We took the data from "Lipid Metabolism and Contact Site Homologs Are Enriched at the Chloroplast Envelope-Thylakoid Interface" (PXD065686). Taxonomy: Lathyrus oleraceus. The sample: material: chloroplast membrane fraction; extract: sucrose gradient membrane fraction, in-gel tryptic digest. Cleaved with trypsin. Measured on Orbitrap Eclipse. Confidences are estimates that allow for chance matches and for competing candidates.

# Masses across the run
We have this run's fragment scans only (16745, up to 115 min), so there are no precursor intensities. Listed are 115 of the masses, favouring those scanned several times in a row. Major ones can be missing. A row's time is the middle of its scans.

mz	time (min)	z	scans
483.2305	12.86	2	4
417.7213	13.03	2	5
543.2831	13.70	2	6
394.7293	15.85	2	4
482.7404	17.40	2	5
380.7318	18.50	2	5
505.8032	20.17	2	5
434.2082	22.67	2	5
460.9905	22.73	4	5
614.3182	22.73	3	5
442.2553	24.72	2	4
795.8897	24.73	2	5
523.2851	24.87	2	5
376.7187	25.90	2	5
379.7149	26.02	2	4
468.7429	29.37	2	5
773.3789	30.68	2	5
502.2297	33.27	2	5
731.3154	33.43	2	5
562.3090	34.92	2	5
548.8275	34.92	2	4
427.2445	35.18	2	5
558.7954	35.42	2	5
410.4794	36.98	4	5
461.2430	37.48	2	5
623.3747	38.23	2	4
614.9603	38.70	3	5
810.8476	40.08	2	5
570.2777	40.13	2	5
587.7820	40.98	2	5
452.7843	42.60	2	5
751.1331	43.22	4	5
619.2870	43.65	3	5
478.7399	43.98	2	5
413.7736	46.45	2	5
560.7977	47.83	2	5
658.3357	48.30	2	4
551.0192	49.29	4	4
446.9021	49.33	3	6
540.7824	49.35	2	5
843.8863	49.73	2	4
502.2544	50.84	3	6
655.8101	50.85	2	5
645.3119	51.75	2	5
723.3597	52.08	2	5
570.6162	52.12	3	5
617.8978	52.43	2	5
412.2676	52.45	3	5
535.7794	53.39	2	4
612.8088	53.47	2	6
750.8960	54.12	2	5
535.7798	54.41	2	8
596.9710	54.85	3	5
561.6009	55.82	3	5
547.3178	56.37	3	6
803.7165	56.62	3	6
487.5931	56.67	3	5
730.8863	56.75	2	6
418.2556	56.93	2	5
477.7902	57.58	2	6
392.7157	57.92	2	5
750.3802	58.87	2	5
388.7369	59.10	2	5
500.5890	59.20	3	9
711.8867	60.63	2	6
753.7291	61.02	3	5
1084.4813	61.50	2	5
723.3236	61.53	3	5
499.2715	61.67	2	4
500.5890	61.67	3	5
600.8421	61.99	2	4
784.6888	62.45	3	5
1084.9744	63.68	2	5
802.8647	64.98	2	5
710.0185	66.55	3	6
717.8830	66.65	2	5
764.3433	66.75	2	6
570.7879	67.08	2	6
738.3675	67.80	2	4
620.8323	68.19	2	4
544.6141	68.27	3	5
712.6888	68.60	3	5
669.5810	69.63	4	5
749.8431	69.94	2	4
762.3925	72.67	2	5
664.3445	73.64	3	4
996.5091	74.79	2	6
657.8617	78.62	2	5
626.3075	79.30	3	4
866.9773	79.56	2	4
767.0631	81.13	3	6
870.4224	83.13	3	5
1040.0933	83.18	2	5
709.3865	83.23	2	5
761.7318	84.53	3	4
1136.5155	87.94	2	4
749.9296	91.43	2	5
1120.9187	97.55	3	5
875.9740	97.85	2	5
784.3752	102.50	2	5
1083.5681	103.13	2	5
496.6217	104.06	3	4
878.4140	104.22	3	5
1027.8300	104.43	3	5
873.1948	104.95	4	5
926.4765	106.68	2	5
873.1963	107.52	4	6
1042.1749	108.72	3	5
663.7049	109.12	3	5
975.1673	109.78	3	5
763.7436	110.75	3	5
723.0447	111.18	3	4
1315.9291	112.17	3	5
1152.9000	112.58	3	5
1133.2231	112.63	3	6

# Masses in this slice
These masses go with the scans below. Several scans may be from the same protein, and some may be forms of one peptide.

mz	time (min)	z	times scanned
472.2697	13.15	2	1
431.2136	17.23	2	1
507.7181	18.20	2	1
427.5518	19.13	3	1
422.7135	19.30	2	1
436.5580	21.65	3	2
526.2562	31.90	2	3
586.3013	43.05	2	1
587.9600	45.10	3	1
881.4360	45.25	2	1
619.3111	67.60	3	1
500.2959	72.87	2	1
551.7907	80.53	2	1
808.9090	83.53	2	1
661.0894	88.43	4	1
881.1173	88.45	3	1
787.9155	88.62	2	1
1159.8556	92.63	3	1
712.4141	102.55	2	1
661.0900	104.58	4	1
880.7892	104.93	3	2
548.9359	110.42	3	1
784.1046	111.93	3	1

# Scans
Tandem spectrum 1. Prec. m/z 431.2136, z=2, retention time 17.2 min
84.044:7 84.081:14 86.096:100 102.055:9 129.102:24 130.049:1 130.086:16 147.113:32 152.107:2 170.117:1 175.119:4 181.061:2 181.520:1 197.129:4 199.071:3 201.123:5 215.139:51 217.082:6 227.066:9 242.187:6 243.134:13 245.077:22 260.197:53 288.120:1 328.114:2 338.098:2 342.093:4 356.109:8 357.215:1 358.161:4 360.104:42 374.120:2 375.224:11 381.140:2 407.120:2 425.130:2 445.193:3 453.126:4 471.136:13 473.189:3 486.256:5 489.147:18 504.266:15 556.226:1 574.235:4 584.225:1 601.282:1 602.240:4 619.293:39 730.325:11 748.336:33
Assignments:
- 147.113: y1
- 260.197: y2
- 375.224: y3
- 504.266: y4
- 619.293: y5
- 748.336: y6
- 243.134: b2
- 358.161: b3
- 129.102: y1-H2O
- 130.086: y1-NH3
- 242.187: y2-H2O
- 357.215: y3-H2O
- 486.256: y4-H2O
- 601.282: y5-H2O
- 730.325: y6-H2O
- 584.225: b5-H2O
- 215.139: a2
- 217.082: int(ED-CO)
- 227.066: int(ED-H2O)
- 245.077: int(ED)
- 342.093: int(DED-H2O)
- 356.109: int(EDE-H2O)
- 360.104: int(DED)
- 374.120: int(EDE)
- 473.189: int(DEDI)
- 489.147: int(EDED)
- 84.044: immonium E-H2O
- 84.081: immonium K-NH3
- 86.096: immonium L/I
- 102.055: immonium E
Top candidate: LEDEDIK (prob. 99%)
Protein: Cytochrome c-553 (KIW84_064718, A0A9D5A9H3)

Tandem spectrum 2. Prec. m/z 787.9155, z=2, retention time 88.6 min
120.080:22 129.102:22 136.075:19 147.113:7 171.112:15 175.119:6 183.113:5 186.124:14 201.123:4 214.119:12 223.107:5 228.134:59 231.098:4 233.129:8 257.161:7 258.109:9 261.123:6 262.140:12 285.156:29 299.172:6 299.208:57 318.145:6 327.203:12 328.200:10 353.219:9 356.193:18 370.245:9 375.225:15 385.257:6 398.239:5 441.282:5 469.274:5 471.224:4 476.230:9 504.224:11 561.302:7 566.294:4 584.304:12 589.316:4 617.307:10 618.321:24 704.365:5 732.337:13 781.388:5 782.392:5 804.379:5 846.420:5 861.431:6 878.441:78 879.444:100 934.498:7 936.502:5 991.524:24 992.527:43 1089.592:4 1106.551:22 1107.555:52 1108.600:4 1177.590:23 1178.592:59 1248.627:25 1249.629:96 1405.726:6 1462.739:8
Assignments:
- 147.113: y1
- 262.140: y2
- 375.225: y3
- 561.302: y4
- 618.321: y5
- 781.388: y6
- 878.441: y7
- 991.524: y8
- 1106.551: y9
- 1177.590: y10
- 1248.627: y11
- 171.112: b2
- 228.134: b3
- 327.203: b4
- 398.239: b5
- 469.274: b6
- 584.304: b7
- 129.102: y1-H2O
- 566.294: b7-H2O
- 299.208: a4
- 370.245: a5
- 441.282: a6
- 214.119: int(GGV)
- 258.109: int(AAD)
- 285.156: int(GGVA)
- 299.172: int(GVAA)
- 318.145: int(PYG)
- 504.224: int(PYGW)
- 617.307: int(PYGWI)
- 732.337: int(PYGWID)
- 136.075: immonium Y
Top candidate: IGGVAADLPYGWIDK (prob. 99%)
Protein: NAD(P)H-quinone oxidoreductase subunit H, chloroplastic (ndhH, A0A0F6NFX6)

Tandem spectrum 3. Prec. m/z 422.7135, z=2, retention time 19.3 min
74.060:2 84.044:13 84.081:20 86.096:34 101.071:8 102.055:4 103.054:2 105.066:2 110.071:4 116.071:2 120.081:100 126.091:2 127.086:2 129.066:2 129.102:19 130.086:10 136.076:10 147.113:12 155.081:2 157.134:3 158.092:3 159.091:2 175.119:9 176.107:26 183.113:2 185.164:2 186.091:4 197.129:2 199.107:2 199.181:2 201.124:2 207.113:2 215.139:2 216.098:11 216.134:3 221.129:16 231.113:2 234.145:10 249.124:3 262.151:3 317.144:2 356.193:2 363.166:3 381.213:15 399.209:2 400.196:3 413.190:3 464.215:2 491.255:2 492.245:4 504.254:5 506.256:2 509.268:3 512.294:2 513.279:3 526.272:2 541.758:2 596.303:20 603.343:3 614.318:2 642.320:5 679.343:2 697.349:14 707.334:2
Assignments:
- 147.113: y1
- 234.145: y2
- 381.213: y3
- 509.268: y4
- 596.303: y5
- 697.349: y6
- 249.124: b2
- 464.215: b4
- 129.102: y1-H2O
- 130.086: y1-NH3
- 216.134: y2-H2O
- 491.255: y4-H2O
- 492.245: y4-NH3
- 679.343: y6-H2O
- 231.113: b2-H2O
- 221.129: a2
- 216.098: int(SQ)
- 317.144: int(TSQ)
- 363.166: int(SQF)
- 74.060: immonium T
- 84.044: immonium Q-NH3
- 84.081: immonium K-NH3
- 101.071: immonium Q
- 120.081: immonium F
Top candidate: FTSQFSK (prob. 99%)
Protein: phenylalanine--tRNA ligase (KIW84_033204, A0A9D5AXP8)

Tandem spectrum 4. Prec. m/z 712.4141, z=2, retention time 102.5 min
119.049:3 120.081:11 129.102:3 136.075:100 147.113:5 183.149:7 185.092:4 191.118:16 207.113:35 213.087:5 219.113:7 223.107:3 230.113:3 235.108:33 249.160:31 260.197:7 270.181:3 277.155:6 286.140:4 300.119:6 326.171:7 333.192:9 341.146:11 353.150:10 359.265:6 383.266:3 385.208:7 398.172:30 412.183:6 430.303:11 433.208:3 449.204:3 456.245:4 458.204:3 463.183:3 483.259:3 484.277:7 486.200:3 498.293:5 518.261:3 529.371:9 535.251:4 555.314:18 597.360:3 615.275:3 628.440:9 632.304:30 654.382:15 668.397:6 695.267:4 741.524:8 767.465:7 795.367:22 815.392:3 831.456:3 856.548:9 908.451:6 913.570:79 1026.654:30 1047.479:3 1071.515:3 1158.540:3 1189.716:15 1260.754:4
Assignments:
- 147.113: y1
- 260.197: y2
- 359.265: y3
- 430.303: y4
- 529.371: y5
- 628.440: y6
- 741.524: y7
- 856.548: y8
- 913.570: y9
- 1026.654: y10
- 1189.716: y11
- 1260.754: y12
- 235.108: b2
- 398.172: b3
- 129.102: y1-H2O
- 207.113: a2
- 249.160: int(YI-CO)
- 270.181: int(VVA)
- 277.155: int(YI)
- 286.140: int(IGD)
- 383.266: int(IVVA)
- 385.208: int(GDIV)
- 449.204: int(YIGD)
- 136.075: immonium Y
Top candidate: YAYIGDIVVAVIK (prob. 99%)
Protein: Large ribosomal subunit protein uL14c (rpl14, D5MAM6)
Probable second peptide in the scan: AFVDPIDGYSYIYPSDWK, charge 3, m/z 712.67; its peaks: b2 219.113, y2 333.192, b4 433.208, y4 535.251, y5 632.304, y6 795.367, b8 815.392, y7 908.451, y8 1071.515, y9 1158.540

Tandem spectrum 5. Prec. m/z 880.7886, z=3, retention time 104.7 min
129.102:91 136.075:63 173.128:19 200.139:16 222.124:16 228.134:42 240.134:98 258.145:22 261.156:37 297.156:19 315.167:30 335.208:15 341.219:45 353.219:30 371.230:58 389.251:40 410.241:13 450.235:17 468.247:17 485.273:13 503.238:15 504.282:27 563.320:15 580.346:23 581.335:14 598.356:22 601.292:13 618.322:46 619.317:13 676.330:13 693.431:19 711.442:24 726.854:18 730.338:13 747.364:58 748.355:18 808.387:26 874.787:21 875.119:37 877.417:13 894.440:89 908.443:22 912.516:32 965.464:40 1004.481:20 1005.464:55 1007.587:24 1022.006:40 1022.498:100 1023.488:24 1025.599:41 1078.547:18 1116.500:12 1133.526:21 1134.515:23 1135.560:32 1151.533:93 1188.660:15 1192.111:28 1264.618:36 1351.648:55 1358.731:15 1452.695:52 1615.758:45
Assignments:
- 261.156: y2
- 389.251: y3
- 504.282: y4
- 618.322: y5
- 747.364: y6
- 894.440: y7
- 1022.498: y8
- 1151.533: y9
- 1264.618: y10
- 1351.648: y11
- 676.330: y11++
- 1452.695: y12
- 726.854: y12++
- 1615.758: y13
- 808.387: y13++
- 908.443: y15++
- 965.464: y16++
- 1022.006: y17++
- 1078.547: y18++
- 1135.560: y19++
- 1192.111: y20++
- 258.145: b2
- 371.230: b3
- 485.273: b4
- 598.356: b5
- 711.442: b6
- 912.516: b8
- 1025.599: b9
- 1188.660: b10
- 129.102: y1-H2O
- 601.292: y5-NH3
- 730.338: y6-NH3
- 1004.481: y8-H2O
- 1005.464: y8-NH3
- 503.238: y8-NH3++
- 1133.526: y9-H2O
- 1134.515: y9-NH3
- 240.134: b2-H2O
- 353.219: b3-H2O
- 468.247: b4-NH3
- 580.346: b5-H2O
- 581.335: b5-NH3
- 693.431: b6-H2O
- 1007.587: b9-H2O
- 1358.731: b12-H2O
- 874.787: precursor-H2O+++
- 875.119: precursor-NH3+++
- 200.139: int(LN-CO)
- 228.134: int(LN)
- 297.156: int(INS-H2O)
- 315.167: int(INS)
- 341.219: int(LNL)
- 136.075: immonium Y
Top candidate: EKLNLINSIYTSLEQFENDKNK (prob. 99%)
Protein: ATP synthase subunit b, chloroplastic (atpF, P08214)

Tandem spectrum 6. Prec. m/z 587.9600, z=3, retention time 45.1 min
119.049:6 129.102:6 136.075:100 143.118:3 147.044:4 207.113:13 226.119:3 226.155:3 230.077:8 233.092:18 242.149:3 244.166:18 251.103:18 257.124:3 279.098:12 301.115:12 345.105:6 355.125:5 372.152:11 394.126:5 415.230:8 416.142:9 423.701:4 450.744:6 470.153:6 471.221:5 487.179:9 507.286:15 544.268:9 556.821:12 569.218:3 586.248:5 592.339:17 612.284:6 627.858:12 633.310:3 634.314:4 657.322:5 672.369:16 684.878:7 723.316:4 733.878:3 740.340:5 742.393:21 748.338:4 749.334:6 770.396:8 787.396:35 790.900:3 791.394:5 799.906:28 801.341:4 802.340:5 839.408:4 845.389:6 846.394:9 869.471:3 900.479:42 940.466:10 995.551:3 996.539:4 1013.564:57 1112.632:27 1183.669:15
Assignments:
- 244.166: y2
- 415.230: y4
- 544.268: y5
- 672.369: y6
- 787.396: y7
- 900.479: y8
- 450.744: y8++
- 1013.564: y9
- 507.286: y9++
- 1112.632: y10
- 556.821: y10++
- 1183.669: y11
- 592.339: y11++
- 627.858: y12++
- 684.878: y13++
- 742.393: y14++
- 799.906: y15++
- 279.098: b2
- 394.126: b3
- 129.102: y1-H2O
- 226.155: y2-H2O
- 995.551: y9-H2O
- 996.539: y9-NH3
- 733.878: y14-NH3++
- 790.900: y15-H2O++
- 791.394: y15-NH3++
- 251.103: a2
- 230.077: int(DN)
- 242.149: int(AAV)
- 257.124: int(NAA)
- 301.115: int(DNA)
- 345.105: int(DDN)
- 372.152: int(DNAA)
- 416.142: int(DDNA)
- 136.075: immonium Y
Top candidate: YDDNAAVLIDKEGNPK (prob. 99%)
Protein: Large ribosomal subunit protein uL14c (rpl14, D5MAM6)

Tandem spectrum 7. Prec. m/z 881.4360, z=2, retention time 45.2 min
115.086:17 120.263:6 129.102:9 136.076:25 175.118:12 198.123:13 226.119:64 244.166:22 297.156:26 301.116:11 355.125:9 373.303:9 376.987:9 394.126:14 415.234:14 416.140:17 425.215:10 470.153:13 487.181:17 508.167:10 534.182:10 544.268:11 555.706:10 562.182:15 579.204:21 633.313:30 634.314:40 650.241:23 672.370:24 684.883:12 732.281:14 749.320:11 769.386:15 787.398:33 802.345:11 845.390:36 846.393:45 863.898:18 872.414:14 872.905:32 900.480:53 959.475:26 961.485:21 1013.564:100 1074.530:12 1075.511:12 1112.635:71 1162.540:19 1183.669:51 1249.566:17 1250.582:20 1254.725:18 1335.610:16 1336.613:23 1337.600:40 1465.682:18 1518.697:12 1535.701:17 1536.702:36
Same neutral mass as scan 6, at another charge and at about the same time. The peaks in common include scan 6's y5, y6, y7, y8, y9, y10, y11 and y13++.
Assignments:
- 244.166: y2
- 415.234: y4
- 544.268: y5
- 672.370: y6
- 787.398: y7
- 900.480: y8
- 1013.564: y9
- 1112.635: y10
- 1183.669: y11
- 1254.725: y12
- 684.883: y13++
- 394.126: b3
- 508.167: b4
- 579.204: b5
- 650.241: b6
- 749.320: b7
- 1518.697: b14
- 129.102: y1-H2O
- 769.386: y7-H2O
- 562.182: b5-NH3
- 732.281: b7-NH3
- 301.116: int(DNA)
- 416.140: int(DDNA)
- 136.076: immonium Y
Top candidate: YDDNAAVLIDKEGNPK (prob. 99%)
Protein: Large ribosomal subunit protein uL14c (rpl14, D5MAM6)

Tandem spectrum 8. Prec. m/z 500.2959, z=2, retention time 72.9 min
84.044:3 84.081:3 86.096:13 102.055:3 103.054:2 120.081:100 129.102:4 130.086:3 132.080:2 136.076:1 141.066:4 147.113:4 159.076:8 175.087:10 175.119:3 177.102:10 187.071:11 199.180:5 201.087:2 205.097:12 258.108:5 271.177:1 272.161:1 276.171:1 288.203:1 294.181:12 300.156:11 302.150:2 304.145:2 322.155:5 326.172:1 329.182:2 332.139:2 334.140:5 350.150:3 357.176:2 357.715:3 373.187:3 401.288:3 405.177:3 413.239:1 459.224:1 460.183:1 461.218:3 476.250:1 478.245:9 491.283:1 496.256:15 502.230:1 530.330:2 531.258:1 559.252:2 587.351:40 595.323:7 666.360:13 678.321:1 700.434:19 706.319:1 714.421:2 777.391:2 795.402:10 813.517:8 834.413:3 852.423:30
Assignments:
- 175.119: y1
- 288.203: y2
- 401.288: y3
- 530.330: y4
- 587.351: y5
- 294.181: y5++
- 700.434: y6
- 813.517: y7
- 187.071: b2
- 300.156: b3
- 413.239: b4
- 271.177: y2-NH3
- 159.076: a2
- 272.161: a3
- 84.044: immonium E-H2O
- 86.096: immonium L/I
- 102.055: immonium E
Top candidate: GELIGEILR (prob. 99%)
Protein: Variant 2 (KIW84_060030, A0A9D5A259)

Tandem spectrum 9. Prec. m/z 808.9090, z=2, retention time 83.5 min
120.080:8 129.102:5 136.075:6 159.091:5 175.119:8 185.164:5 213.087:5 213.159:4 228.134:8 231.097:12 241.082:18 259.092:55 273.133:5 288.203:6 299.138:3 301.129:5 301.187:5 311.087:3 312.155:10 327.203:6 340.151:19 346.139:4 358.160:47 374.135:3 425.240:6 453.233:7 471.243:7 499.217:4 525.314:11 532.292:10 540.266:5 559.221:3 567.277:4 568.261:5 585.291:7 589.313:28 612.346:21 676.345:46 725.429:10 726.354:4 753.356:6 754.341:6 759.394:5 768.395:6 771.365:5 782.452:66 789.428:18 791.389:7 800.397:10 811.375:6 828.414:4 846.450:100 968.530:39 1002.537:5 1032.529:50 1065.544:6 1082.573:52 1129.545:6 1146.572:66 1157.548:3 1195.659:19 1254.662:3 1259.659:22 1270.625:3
Assignments:
- 175.119: y1
- 288.203: y2
- 532.292: y4
- 589.313: y5
- 676.345: y6
- 789.428: y7
- 846.450: y8
- 1032.529: y9
- 1146.572: y10
- 1259.659: y11
- 259.092: b2
- 358.160: b3
- 471.243: b4
- 585.291: b5
- 771.365: b6
- 525.314: y5-CH4SO
- 612.346: y6-CH4SO
- 725.429: y7-CH4SO
- 782.452: y8-CH4SO
- 968.530: y9-CH4SO
- 1082.573: y10-CH4SO
- 1129.545: y10-NH3
- 1195.659: y11-CH4SO
- 241.082: b2-H2O
- 340.151: b3-H2O
- 453.233: b4-H2O
- 567.277: b5-H2O
- 568.261: b5-NH3
- 753.356: b6-H2O
- 754.341: b6-NH3
- 231.097: a2
- 800.397: precursor-NH3++
- 185.164: int(VI-CO)
- 213.159: int(VI)
- 228.134: int(IN)
- 273.133: int(NW-CO)
- 301.129: int(NW)
- 327.203: int(VIN)
- 159.091: immonium W
Top candidate: EEVINWGLSGPM[+15.9949]LR (prob. 99%)
Protein: NAD(P)H-quinone oxidoreductase subunit H, chloroplastic (ndhH, A0A0F6NFX6)

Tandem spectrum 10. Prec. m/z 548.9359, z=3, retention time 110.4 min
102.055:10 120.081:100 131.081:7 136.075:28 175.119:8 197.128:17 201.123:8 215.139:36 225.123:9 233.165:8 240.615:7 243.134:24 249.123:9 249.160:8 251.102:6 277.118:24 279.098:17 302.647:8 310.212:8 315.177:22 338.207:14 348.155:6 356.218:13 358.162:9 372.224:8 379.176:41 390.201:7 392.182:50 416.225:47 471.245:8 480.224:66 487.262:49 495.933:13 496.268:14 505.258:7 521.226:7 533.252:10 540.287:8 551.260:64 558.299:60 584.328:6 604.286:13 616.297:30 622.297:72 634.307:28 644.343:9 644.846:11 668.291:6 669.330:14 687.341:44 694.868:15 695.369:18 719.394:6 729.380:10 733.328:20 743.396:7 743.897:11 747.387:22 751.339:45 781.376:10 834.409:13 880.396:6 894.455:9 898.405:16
Assignments:
- 175.119: y1
- 379.176: y3
- 480.224: y4
- 240.615: y4++
- 551.260: y5
- 622.297: y6
- 751.339: y7
- 898.405: y8
- 243.134: b2
- 356.218: b3
- 634.307: b5
- 747.387: b6
- 894.455: b7
- 315.177: y3-CH4SO
- 416.225: y4-CH4SO
- 487.262: y5-CH4SO
- 533.252: y5-H2O
- 558.299: y6-CH4SO
- 604.286: y6-H2O
- 302.647: y6-H2O++
- 687.341: y7-CH4SO
- 733.328: y7-H2O
- 834.409: y8-CH4SO
- 880.396: y8-H2O
- 225.123: b2-H2O
- 338.207: b3-H2O
- 616.297: b5-H2O
- 729.380: b6-H2O
- 102.055: a1
- 215.139: a2
- 719.394: a6
- 249.123: int(FE-CO)
- 251.102: int(YD-CO)
- 277.118: int(FE)
- 279.098: int(YD)
- 348.155: int(FEA)
- 390.201: int(LFE)
- 392.182: int(IYD)
- 120.081: immonium F
- 136.075: immonium Y
Top candidate: ELIYDLFEAATGM[+15.9949]R (prob. 99%)
Protein: NAD(P)H-quinone oxidoreductase subunit H, chloroplastic (ndhH, A0A0F6NFX6)

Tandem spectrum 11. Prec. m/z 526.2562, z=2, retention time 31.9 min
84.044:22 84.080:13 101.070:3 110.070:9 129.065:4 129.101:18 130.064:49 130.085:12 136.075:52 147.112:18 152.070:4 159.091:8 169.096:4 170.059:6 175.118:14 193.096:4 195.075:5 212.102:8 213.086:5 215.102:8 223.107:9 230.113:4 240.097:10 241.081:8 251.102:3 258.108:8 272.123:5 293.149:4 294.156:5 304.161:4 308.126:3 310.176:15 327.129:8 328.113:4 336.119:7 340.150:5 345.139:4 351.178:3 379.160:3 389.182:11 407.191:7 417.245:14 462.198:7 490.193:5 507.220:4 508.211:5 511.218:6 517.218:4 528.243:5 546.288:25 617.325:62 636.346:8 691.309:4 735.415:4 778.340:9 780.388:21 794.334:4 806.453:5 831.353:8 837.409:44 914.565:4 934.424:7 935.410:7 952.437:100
Assignments:
- 175.118: y1
- 304.161: y2
- 417.245: y3
- 546.288: y4
- 617.325: y5
- 780.388: y6
- 837.409: y7
- 952.437: y8
- 215.102: b2
- 272.123: b3
- 934.424: y8-H2O
- 935.410: y8-NH3
- 336.119: int(N[+0.9840]GY)
- 84.044: immonium E-H2O
- 136.075: immonium Y
Top candidate: VN[+0.9840]GYAEIER (prob. 99%)
Protein: ATP synthase subunit b, chloroplastic (atpF, P08214)

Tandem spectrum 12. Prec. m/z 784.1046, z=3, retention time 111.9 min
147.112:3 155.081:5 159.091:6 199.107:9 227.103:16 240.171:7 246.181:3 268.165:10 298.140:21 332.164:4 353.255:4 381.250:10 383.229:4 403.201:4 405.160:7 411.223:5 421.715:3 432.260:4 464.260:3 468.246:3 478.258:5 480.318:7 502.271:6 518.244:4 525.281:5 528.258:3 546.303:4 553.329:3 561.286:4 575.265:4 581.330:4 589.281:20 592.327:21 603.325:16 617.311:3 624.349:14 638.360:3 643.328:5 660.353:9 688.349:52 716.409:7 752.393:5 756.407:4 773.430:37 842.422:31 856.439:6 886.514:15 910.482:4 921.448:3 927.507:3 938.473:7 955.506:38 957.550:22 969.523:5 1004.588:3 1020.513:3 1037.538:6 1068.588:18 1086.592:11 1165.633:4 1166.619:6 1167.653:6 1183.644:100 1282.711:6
Assignments:
- 147.112: y1
- 246.181: y2
- 432.260: y3
- 546.303: y4
- 603.325: y5
- 716.409: y6
- 773.430: y7
- 886.514: y8
- 957.550: y9
- 1086.592: y10
- 1183.644: y11
- 592.327: y11++
- 1282.711: y12
- 405.160: b3
- 518.244: b4
- 589.281: b5
- 688.349: b6
- 842.422: b8
- 955.506: b9
- 1068.588: b10
- 1167.653: b11
- 756.407: y7-NH3
- 1165.633: y11-H2O
- 1166.619: y11-NH3
- 525.281: b5-CH4SO
- 624.349: b6-CH4SO
- 1004.588: b10-CH4SO
- 561.286: a5
- 660.353: a6
- 927.507: a9
- 155.081: int(PG)
- 199.107: int(PE-CO)
- 227.103: int(PE)
- 268.165: int(AVP)
- 298.140: int(PEA)
- 332.164: int(AM[+15.9949]L)
- 381.250: int(LAVP)
- 403.201: int(AM[+15.9949]LA)
- 411.223: int(PEAL)
- 468.246: int(PEALG)
- 480.318: int(PGILV)
- 581.330: int(PEALGL)
- 159.091: immonium W
Top candidate: WAM[+15.9949]LAVPGILVPEALGLGNWVK (prob. 99%)
Protein: Chlorophyll a-b binding protein, chloroplastic (KIW84_012438, A0A9D5GWC2)

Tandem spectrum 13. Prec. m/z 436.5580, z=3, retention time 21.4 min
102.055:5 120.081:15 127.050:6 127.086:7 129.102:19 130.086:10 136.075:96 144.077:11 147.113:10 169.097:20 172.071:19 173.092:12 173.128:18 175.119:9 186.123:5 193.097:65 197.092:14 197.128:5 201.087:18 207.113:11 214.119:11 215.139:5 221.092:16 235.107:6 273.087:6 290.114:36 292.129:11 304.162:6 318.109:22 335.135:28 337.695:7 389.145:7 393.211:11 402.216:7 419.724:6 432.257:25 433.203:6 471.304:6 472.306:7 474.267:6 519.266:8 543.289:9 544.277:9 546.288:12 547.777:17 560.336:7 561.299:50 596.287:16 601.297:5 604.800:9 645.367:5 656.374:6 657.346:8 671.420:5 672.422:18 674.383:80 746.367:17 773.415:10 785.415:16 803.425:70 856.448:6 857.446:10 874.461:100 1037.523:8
Assignments:
- 147.113: y1
- 432.257: y3
- 561.299: y4
- 674.383: y5
- 337.695: y5++
- 803.425: y6
- 402.216: y6++
- 874.461: y7
- 1037.523: y8
- 519.266: y8++
- 547.777: y9++
- 604.800: y10++
- 214.119: b2
- 129.102: y1-H2O
- 130.086: y1-NH3
- 543.289: y4-H2O
- 544.277: y4-NH3
- 656.374: y5-H2O
- 785.415: y6-H2O
- 393.211: y6-H2O++
- 856.448: y7-H2O
- 596.287: y10-NH3++
- 197.092: b2-NH3
- 186.123: a2
- 144.077: int(NG-CO)
- 172.071: int(NG)
- 173.092: int(AE-CO)
- 193.097: int(GY-CO)
- 201.087: int(AE)
- 207.113: int(YA-CO)
- 221.092: int(GY)
- 235.107: int(YA)
- 292.129: int(GYA)
- 335.135: int(NGY)
- 102.055: immonium E
- 136.075: immonium Y
Top candidate: VNGYAEIEREK (prob. 99%)
Protein: ATP synthase subunit b, chloroplastic (atpF, P08214)

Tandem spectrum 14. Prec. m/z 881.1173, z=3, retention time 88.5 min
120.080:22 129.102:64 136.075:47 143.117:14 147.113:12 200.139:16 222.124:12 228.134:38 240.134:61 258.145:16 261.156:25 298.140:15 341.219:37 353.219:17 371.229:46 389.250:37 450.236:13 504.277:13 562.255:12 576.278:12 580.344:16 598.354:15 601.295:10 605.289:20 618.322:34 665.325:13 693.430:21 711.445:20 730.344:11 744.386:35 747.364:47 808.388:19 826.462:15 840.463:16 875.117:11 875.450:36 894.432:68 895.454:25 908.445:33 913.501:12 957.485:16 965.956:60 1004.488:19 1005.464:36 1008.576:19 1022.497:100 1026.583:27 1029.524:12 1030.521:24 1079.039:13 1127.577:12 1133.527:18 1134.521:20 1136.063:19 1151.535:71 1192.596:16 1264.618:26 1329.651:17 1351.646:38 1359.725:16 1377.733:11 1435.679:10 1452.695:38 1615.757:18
Against scan 5, this peptide measures about 0.99 Da heavier. Recurring here: that scan's y8, y9, y10, y11, y12, y13, y13++ and y15++. Shifted by that mass, divided by the ion's charge: that scan's b8 to 913.501, b9 to 1026.583, y16++ to 965.956, y18++ to 1079.039, y19++ to 1136.063.
Assignments:
- 147.113: y1
- 261.156: y2
- 389.250: y3
- 504.277: y4
- 618.322: y5
- 747.364: y6
- 894.432: y7
- 1022.497: y8
- 1151.535: y9
- 1264.618: y10
- 1351.646: y11
- 1452.695: y12
- 1615.757: y13
- 808.388: y13++
- 908.445: y15++
- 965.956: y16++
- 1079.039: y18++
- 1136.063: y19++
- 1192.596: y20++
- 258.145: b2
- 371.229: b3
- 598.354: b5
- 711.445: b6
- 826.462: b7
- 913.501: b8
- 1026.583: b9
- 1377.733: b12
- 129.102: y1-H2O
- 601.295: y5-NH3
- 730.344: y6-NH3
- 1004.488: y8-H2O
- 1005.464: y8-NH3
- 1133.527: y9-H2O
- 1435.679: y12-NH3
- 240.134: b2-H2O
- 353.219: b3-H2O
- 580.344: b5-H2O
- 693.430: b6-H2O
- 1008.576: b9-H2O
- 1359.725: b12-H2O
- 875.117: precursor-H2O+++
- 875.450: precursor-NH3+++
- 200.139: int(LN-CO)
- 228.134: int(LN)
- 341.219: int(LNL)
- 120.080: immonium F
- 136.075: immonium Y
- 1134.521: y9-H2O isotope
Top candidate: EKLNLIN[+0.9840]SIYTSLEQFENDKNK (prob. 99%)
Protein: ATP synthase subunit b, chloroplastic (atpF, P08214)

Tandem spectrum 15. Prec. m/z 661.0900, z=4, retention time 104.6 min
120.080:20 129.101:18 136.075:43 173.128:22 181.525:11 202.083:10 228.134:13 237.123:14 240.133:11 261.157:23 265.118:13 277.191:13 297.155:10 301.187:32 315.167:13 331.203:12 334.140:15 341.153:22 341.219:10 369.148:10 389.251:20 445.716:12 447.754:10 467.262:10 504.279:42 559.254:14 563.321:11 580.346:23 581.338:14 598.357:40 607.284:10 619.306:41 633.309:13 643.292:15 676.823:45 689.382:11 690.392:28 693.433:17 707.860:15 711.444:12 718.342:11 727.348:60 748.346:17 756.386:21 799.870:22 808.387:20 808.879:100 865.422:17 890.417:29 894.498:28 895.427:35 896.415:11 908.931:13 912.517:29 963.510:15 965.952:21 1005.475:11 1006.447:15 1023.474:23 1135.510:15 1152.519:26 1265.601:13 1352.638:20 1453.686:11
The same neutral mass as scan 14, in a different charge state, but 16 min later. A modification may sit on another residue here, which would move the fragments between the two sites. Recurring here: that scan's b5, b6, y2, y3, y4 and y16++.
Assignments:
- 261.157: y2
- 389.251: y3
- 504.279: y4
- 619.306: y5
- 748.346: y6
- 895.427: y7
- 1023.474: y8
- 1152.519: y9
- 1265.601: y10
- 633.309: y10++
- 1352.638: y11
- 676.823: y11++
- 1453.686: y12
- 727.348: y12++
- 808.879: y13++
- 865.422: y14++
- 908.931: y15++
- 965.952: y16++
- 598.357: b5
- 711.444: b6
- 912.517: b8
- 129.101: y1-H2O
- 1005.475: y8-H2O
- 1006.447: y8-NH3
- 718.342: y12-H2O++
- 799.870: y13-H2O++
- 240.133: b2-H2O
- 467.262: b4-H2O
- 580.346: b5-H2O
- 581.338: b5-NH3
- 693.433: b6-H2O
- 894.498: b8-H2O
- 447.754: b8-H2O++
- 202.083: int(NS)
- 228.134: int(LN)
- 237.123: int(YT-CO)
- 265.118: int(YT)
- 297.155: int(INS-H2O)
- 315.167: int(INS)
- 341.219: int(LNL)
- 120.080: immonium F
- 136.075: immonium Y
Top candidate: EKLNLINSIYTSLEQFEN[+0.9840]DKNK (prob. 99%)
Protein: ATP synthase subunit b, chloroplastic (atpF, P08214)

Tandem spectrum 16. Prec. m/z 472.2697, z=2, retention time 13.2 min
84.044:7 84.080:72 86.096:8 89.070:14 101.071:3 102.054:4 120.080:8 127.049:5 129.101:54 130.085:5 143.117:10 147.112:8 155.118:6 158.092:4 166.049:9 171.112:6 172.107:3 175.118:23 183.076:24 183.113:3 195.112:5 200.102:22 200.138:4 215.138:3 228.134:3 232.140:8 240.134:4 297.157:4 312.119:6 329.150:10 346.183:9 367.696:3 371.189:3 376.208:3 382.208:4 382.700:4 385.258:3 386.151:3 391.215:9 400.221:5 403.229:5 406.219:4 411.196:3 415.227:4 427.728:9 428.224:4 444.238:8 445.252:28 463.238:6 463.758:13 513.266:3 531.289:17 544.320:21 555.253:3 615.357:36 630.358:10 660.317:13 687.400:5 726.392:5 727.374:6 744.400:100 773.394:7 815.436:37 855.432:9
Assignments:
- 175.118: y1
- 403.229: y3
- 531.289: y4
- 630.358: y5
- 744.400: y6
- 815.436: y7
- 200.138: b2
- 158.092: y1-NH3
- 726.392: y6-H2O
- 727.374: y6-NH3
- 183.113: b2-NH3
- 297.157: b3-NH3
- 376.208: b7-H2O++
- 463.758: precursor-NH3++
- 84.044: immonium Q-NH3
- 84.080: immonium K-NH3
- 86.096: immonium L/I
- 101.071: immonium Q
Top candidate: KANVQLDR (prob. 99%)
Protein: Inactive ATP-dependent zinc metalloprotease FTSHI 4 (KIW84_051984, A0A9D4WMH4)

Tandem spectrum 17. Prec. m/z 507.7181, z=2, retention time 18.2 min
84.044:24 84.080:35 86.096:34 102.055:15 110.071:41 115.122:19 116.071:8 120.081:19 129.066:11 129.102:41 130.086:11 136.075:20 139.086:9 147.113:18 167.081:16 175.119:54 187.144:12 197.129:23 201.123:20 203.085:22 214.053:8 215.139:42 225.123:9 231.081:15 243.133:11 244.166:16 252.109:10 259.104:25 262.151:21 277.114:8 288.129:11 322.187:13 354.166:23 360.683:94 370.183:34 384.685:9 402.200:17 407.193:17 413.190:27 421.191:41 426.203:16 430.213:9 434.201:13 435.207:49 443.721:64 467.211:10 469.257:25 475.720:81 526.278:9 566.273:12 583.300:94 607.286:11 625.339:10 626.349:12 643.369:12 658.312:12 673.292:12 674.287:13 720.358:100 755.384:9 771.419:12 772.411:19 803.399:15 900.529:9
Assignments:
- 175.119: y1
- 322.187: y2
- 469.257: y3
- 583.300: y4
- 720.358: y5
- 360.683: y5++
- 434.201: y6++
- 566.273: y4-NH3
- 803.399: y6-CH4SO
- 402.200: y6-CH4SO++
- 231.081: b2-CH4SO
- 475.720: precursor-CH4SO++
- 110.071: immonium H
- 120.081: immonium F
Top candidate: M[+15.9949]M[+15.9949]HNFFR (prob. 99%)
Protein: NAD(P)H-quinone oxidoreductase subunit H, chloroplastic (ndhH, A0A0F6NFX6)

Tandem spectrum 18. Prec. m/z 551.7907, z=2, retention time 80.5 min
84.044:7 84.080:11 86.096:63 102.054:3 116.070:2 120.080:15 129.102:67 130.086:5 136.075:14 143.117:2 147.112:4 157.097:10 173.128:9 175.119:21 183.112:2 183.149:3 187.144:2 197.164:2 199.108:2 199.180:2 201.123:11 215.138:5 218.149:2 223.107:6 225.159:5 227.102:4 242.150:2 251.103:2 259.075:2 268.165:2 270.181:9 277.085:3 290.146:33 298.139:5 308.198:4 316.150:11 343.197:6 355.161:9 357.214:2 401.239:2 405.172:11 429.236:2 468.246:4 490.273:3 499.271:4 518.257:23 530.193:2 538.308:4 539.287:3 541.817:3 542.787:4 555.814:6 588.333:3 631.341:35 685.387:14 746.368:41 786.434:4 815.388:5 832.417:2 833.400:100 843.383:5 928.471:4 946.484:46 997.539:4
Assignments:
- 175.119: y1
- 290.146: y2
- 405.172: y3
- 518.257: y4
- 631.341: y5
- 746.368: y6
- 833.400: y7
- 946.484: y8
- 157.097: b2
- 270.181: b3
- 357.214: b4
- 815.388: y7-H2O
- 129.102: a2
- 542.787: precursor-H2O++
- 173.128: int(LS-CO)
- 183.112: int(LS-H2O)
- 201.123: int(LS)
- 298.139: int(LSD-H2O)
- 316.150: int(LSD)
- 429.236: int(LSDL)
- 86.096: immonium L/I
Top candidate: GVLSDLLDN[+0.9840]R (prob. 99%)
Protein: ATP synthase subunit b, chloroplastic (atpF, P08214)

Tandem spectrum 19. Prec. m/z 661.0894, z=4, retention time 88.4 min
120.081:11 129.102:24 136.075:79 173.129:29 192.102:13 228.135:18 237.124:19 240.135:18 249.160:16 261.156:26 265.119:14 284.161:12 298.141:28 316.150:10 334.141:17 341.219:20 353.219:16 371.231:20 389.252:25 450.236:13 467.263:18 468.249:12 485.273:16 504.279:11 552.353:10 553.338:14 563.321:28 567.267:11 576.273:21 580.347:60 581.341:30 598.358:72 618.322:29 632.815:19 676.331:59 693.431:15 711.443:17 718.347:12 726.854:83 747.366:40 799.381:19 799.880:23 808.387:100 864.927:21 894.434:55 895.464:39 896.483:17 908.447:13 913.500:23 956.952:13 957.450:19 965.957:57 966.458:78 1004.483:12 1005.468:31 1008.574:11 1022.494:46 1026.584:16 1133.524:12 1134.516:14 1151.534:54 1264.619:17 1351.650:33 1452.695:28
Same neutral mass as scan 14, at another charge and at about the same time. Recurring here: scan 14's y8, y9, y10, y11, y12, y13++, y15++ and y16++.
Assignments:
- 261.156: y2
- 389.252: y3
- 504.279: y4
- 618.322: y5
- 747.366: y6
- 894.434: y7
- 1022.494: y8
- 1151.534: y9
- 576.273: y9++
- 1264.619: y10
- 632.815: y10++
- 1351.650: y11
- 676.331: y11++
- 1452.695: y12
- 726.854: y12++
- 808.387: y13++
- 864.927: y14++
- 908.447: y15++
- 965.957: y16++
- 371.231: b3
- 485.273: b4
- 598.358: b5
- 711.443: b6
- 913.500: b8
- 1026.584: b9
- 129.102: y1-H2O
- 1004.483: y8-H2O
- 1005.468: y8-NH3
- 1133.524: y9-H2O
- 1134.516: y9-NH3
- 567.267: y9-H2O++
- 718.347: y12-NH3++
- 799.381: y13-H2O++
- 799.880: y13-NH3++
- 956.952: y16-H2O++
- 957.450: y16-NH3++
- 240.135: b2-H2O
- 353.219: b3-H2O
- 467.263: b4-H2O
- 468.249: b4-NH3
- 580.347: b5-H2O
- 693.431: b6-H2O
- 896.483: b8-NH3
- 1008.574: b9-H2O
- 228.135: int(LN)
- 237.124: int(YT-CO)
- 265.119: int(YT)
- 298.141: int(IN[+0.9840]S-H2O)
- 316.150: int(IN[+0.9840]S)
- 341.219: int(LNL)
- 120.081: immonium F
- 136.075: immonium Y
- 966.458: y16++ isotope
Top candidate: EKLNLIN[+0.9840]SIYTSLEQFENDKNK (prob. 98%)
Protein: ATP synthase subunit b, chloroplastic (atpF, P08214)

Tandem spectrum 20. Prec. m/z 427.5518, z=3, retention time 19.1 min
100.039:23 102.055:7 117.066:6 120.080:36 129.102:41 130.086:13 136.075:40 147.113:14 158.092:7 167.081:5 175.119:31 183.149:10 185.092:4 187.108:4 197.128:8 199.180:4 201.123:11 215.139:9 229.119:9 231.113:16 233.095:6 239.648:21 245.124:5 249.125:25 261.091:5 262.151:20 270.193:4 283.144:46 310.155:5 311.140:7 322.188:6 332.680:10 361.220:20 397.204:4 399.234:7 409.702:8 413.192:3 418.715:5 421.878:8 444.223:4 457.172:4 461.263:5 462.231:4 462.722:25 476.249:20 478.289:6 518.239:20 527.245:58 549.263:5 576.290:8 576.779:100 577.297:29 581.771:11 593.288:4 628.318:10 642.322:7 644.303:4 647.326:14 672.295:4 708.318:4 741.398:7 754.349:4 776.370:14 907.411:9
Assignments:
- 175.119: y1
- 322.188: y2
- 478.289: y3
- 239.648: y3++
- 332.680: y5++
- 397.204: y6++
- 462.722: y7++
- 527.245: y8++
- 576.779: y9++
- 158.092: y1-NH3
- 461.263: y3-NH3
- 576.290: y4-NH3
- 647.326: y5-NH3
- 776.370: y6-NH3
- 907.411: y7-NH3
- 518.239: y8-H2O++
- 421.878: precursor-NH3+++
- 201.123: int(VE-CO)
- 229.119: int(VE)
- 233.095: int(EM-CO)
- 261.091: int(EM)
- 102.055: immonium E
- 120.080: immonium F
Top candidate: KVEMEADRFR (prob. 99%)
Protein: ATP synthase subunit b, chloroplastic (atpF, P08214)

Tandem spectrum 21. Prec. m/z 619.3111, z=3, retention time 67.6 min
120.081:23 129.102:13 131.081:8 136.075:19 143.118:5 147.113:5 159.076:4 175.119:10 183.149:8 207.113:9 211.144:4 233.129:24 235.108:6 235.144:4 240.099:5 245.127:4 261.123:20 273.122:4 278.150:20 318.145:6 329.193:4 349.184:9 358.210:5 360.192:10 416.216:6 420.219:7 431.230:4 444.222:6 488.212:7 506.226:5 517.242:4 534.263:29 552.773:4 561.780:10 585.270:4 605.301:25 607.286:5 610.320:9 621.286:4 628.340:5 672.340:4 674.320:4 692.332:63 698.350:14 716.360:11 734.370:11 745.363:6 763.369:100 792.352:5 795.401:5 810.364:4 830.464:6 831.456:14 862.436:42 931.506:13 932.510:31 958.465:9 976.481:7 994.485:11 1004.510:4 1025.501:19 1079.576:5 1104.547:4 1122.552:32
Assignments:
- 175.119: y1
- 349.184: y3
- 420.219: y4
- 534.263: y5
- 605.301: y6
- 692.332: y7
- 763.369: y8
- 862.436: y9
- 1025.501: y10
- 1122.552: y11
- 561.780: y11++
- 235.108: b2
- 621.286: b6
- 734.370: b7
- 994.485: b9
- 245.127: y2-NH3
- 674.320: y7-H2O
- 745.363: y8-H2O
- 1104.547: y11-H2O
- 552.773: y11-H2O++
- 318.145: b3-H2O
- 506.226: b5-H2O
- 716.360: b7-H2O
- 976.481: b9-H2O
- 207.113: a2
- 131.081: int(AS-CO)
- 159.076: int(AS)
- 183.149: int(PL-CO)
- 211.144: int(PL)
- 233.129: int(PY-CO)
- 261.123: int(PY)
- 360.192: int(PYV)
- 431.230: int(PYVA)
- 120.081: immonium F
- 136.075: immonium Y
Top candidate: FSTSTPLPYVASANASSR (prob. 99%)
Protein: Chlorophyll a-b binding protein, chloroplastic (KIW84_012438, A0A9D5GWC2)

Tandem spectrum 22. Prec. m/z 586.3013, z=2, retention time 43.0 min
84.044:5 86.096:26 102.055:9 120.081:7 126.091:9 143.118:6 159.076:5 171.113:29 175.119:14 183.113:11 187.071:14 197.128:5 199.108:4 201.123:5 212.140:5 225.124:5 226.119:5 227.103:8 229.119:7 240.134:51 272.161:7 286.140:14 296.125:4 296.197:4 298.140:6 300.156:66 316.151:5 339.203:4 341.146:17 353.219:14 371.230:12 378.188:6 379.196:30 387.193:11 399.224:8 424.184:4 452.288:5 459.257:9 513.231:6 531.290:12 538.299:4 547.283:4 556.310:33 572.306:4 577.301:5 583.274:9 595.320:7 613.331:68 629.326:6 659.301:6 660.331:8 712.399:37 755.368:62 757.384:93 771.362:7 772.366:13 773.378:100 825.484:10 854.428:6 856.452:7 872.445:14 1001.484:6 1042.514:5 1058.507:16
Assignments:
- 175.119: y1
- 531.290: y4
- 660.331: y5
- 773.378: y6
- 387.193: y6++
- 872.445: y7
- 1001.484: y8
- 1058.507: y9
- 171.113: b2
- 300.156: b3
- 399.224: b4
- 378.188: y6-H2O++
- 854.428: y7-H2O
- 143.118: a2
- 272.161: a3
- 371.230: a4
- 577.301: precursor-H2O++
- 159.076: int(GE-CO)
- 187.071: int(GE)
- 201.123: int(EV-CO)
- 229.119: int(EV)
- 286.140: int(GEV)
- 84.044: immonium E-H2O
- 86.096: immonium L/I
- 102.055: immonium E
Top candidate: LGEVP[+15.9949]ENLER (prob. 85%)
Protein: Chlorophyll a-b binding protein, chloroplastic (KIW84_012438, A0A9D5GWC2)

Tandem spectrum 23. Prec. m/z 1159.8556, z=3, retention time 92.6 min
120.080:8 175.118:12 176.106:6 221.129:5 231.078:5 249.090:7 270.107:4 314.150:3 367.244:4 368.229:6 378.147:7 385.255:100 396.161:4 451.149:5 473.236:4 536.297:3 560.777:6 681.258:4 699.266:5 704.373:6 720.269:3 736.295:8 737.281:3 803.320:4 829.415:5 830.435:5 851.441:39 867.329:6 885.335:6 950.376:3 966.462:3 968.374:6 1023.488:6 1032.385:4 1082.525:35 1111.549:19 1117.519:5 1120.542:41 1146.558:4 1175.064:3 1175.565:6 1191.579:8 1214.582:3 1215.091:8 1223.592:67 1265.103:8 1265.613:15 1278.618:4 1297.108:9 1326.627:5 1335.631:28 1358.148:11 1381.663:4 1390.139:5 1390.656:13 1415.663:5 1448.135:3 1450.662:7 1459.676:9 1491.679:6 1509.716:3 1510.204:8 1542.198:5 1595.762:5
Assignments:
- 175.118: y1
- 385.255: y3
- 704.373: y6
- 851.441: y7
- 966.462: y8
- 1023.488: y9
- 1120.542: y10
- 560.777: y10++
- 1191.579: y11
- 1278.618: y12
- 1335.631: y13
- 1450.662: y14
- 1082.525: y20++
- 1146.558: y21++
- 1175.064: y22++
- 1223.592: y23++
- 1297.108: y24++
- 1390.139: y25++
- 396.161: b3
- 699.266: b6
- 885.335: b7
- 1032.385: b8
- 367.244: y3-H2O
- 368.229: y3-NH3
- 1214.582: y23-H2O++
- 1215.091: y23-NH3++
- 1265.103: y24-CH4SO++
- 1358.148: y25-CH4SO++
- 378.147: b3-H2O
- 681.258: b6-H2O
- 867.329: b7-H2O
- 221.129: a2
- 231.078: int(TM[+15.9949]-H2O)
- 249.090: int(TM[+15.9949])
- 270.107: int(PGD)
- 451.149: int(M[+15.9949]TSD)
- 473.236: int(FDPL)
- 536.297: int(PGQPR)
- 120.080: immonium F
- 1175.565: y22++ isotope
- 1265.613: y24-CH4SO++ isotope
Top candidate: FTM[+15.9949]TSDWM[+15.9949]PGQPRPSYLDGSAPGDFGFDPLR (prob. 99%)
Protein: Chlorophyll a-b binding protein, chloroplastic (KIW84_012438, A0A9D5GWC2)

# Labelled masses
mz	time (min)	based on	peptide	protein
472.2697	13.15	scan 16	KANVQLDR	Inactive ATP-dependent zinc metalloprotease FTSHI 4 (A0A9D4WMH4)
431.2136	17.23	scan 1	LEDEDIK	Cytochrome c-553 (A0A9D5A9H3)
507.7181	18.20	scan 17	M[+15.9949]M[+15.9949]HNFFR	ndhH
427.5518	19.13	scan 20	KVEMEADRFR	atpF
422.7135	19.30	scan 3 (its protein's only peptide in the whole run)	FTSQFSK	phenylalanine--tRNA ligase (A0A9D5AXP8) (rests on one peptide)
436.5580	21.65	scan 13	VNGYAEIEREK	atpF
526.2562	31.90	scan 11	VN[+0.9840]GYAEIER	atpF
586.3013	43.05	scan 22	LGEVP[+15.9949]ENLER	Chlorophyll a-b binding protein, chloroplastic (A0A9D5GWC2)
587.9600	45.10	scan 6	YDDNAAVLIDKEGNPK	rpl14
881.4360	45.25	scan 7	YDDNAAVLIDKEGNPK	rpl14
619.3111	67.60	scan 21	FSTSTPLPYVASANASSR	Chlorophyll a-b binding protein, chloroplastic (A0A9D5GWC2)
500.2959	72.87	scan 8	GELIGEILR	Variant 2 (A0A9D5A259)
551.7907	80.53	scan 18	GVLSDLLDN[+0.9840]R	atpF
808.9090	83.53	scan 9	EEVINWGLSGPM[+15.9949]LR	ndhH
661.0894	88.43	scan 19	EKLNLIN[+0.9840]SIYTSLEQFENDKNK	atpF
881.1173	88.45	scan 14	EKLNLIN[+0.9840]SIYTSLEQFENDKNK	atpF
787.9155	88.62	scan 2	IGGVAADLPYGWIDK	ndhH
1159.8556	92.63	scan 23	FTM[+15.9949]TSDWM[+15.9949]PGQPRPSYLDGSAPGDFGFDPLR	Chlorophyll a-b binding protein, chloroplastic (A0A9D5GWC2)
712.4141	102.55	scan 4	YAYIGDIVVAVIK	rpl14
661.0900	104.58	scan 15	EKLNLINSIYTSLEQFEN[+0.9840]DKNK	atpF
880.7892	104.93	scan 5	EKLNLINSIYTSLEQFENDKNK	atpF
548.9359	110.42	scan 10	ELIYDLFEAATGM[+15.9949]R	ndhH
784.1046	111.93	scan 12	WAM[+15.9949]LAVPGILVPEALGLGNWVK	Chlorophyll a-b binding protein, chloroplastic (A0A9D5GWC2)

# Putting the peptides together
- Scans 2, 9, 10 and 17: 4 peptides of NAD(P)H-quinone oxidoreductase subunit H, chloroplastic (ndhH, A0A0F6NFX6). These scans cover residues 139-174 and 212-225 of its 393 residues.
- Scans 4, 6 and 7: 2 peptides of Large ribosomal subunit protein uL14c (rpl14, D5MAM6). These scans cover residues 32-44 and 79-94 of its 122 residues.
- Scans 5, 11, 13, 14, 15, 18, 19 and 20: 5 peptides of ATP synthase subunit b, chloroplastic (atpF, P08214). These scans cover residues 36-45 and 76-116 of its 172 residues.
- Scans 12, 21, 22 and 23: 4 peptides of Chlorophyll a-b binding protein, chloroplastic (KIW84_012438, A0A9D5GWC2). These scans cover residues 25-83 and 94-115 of its 242 residues.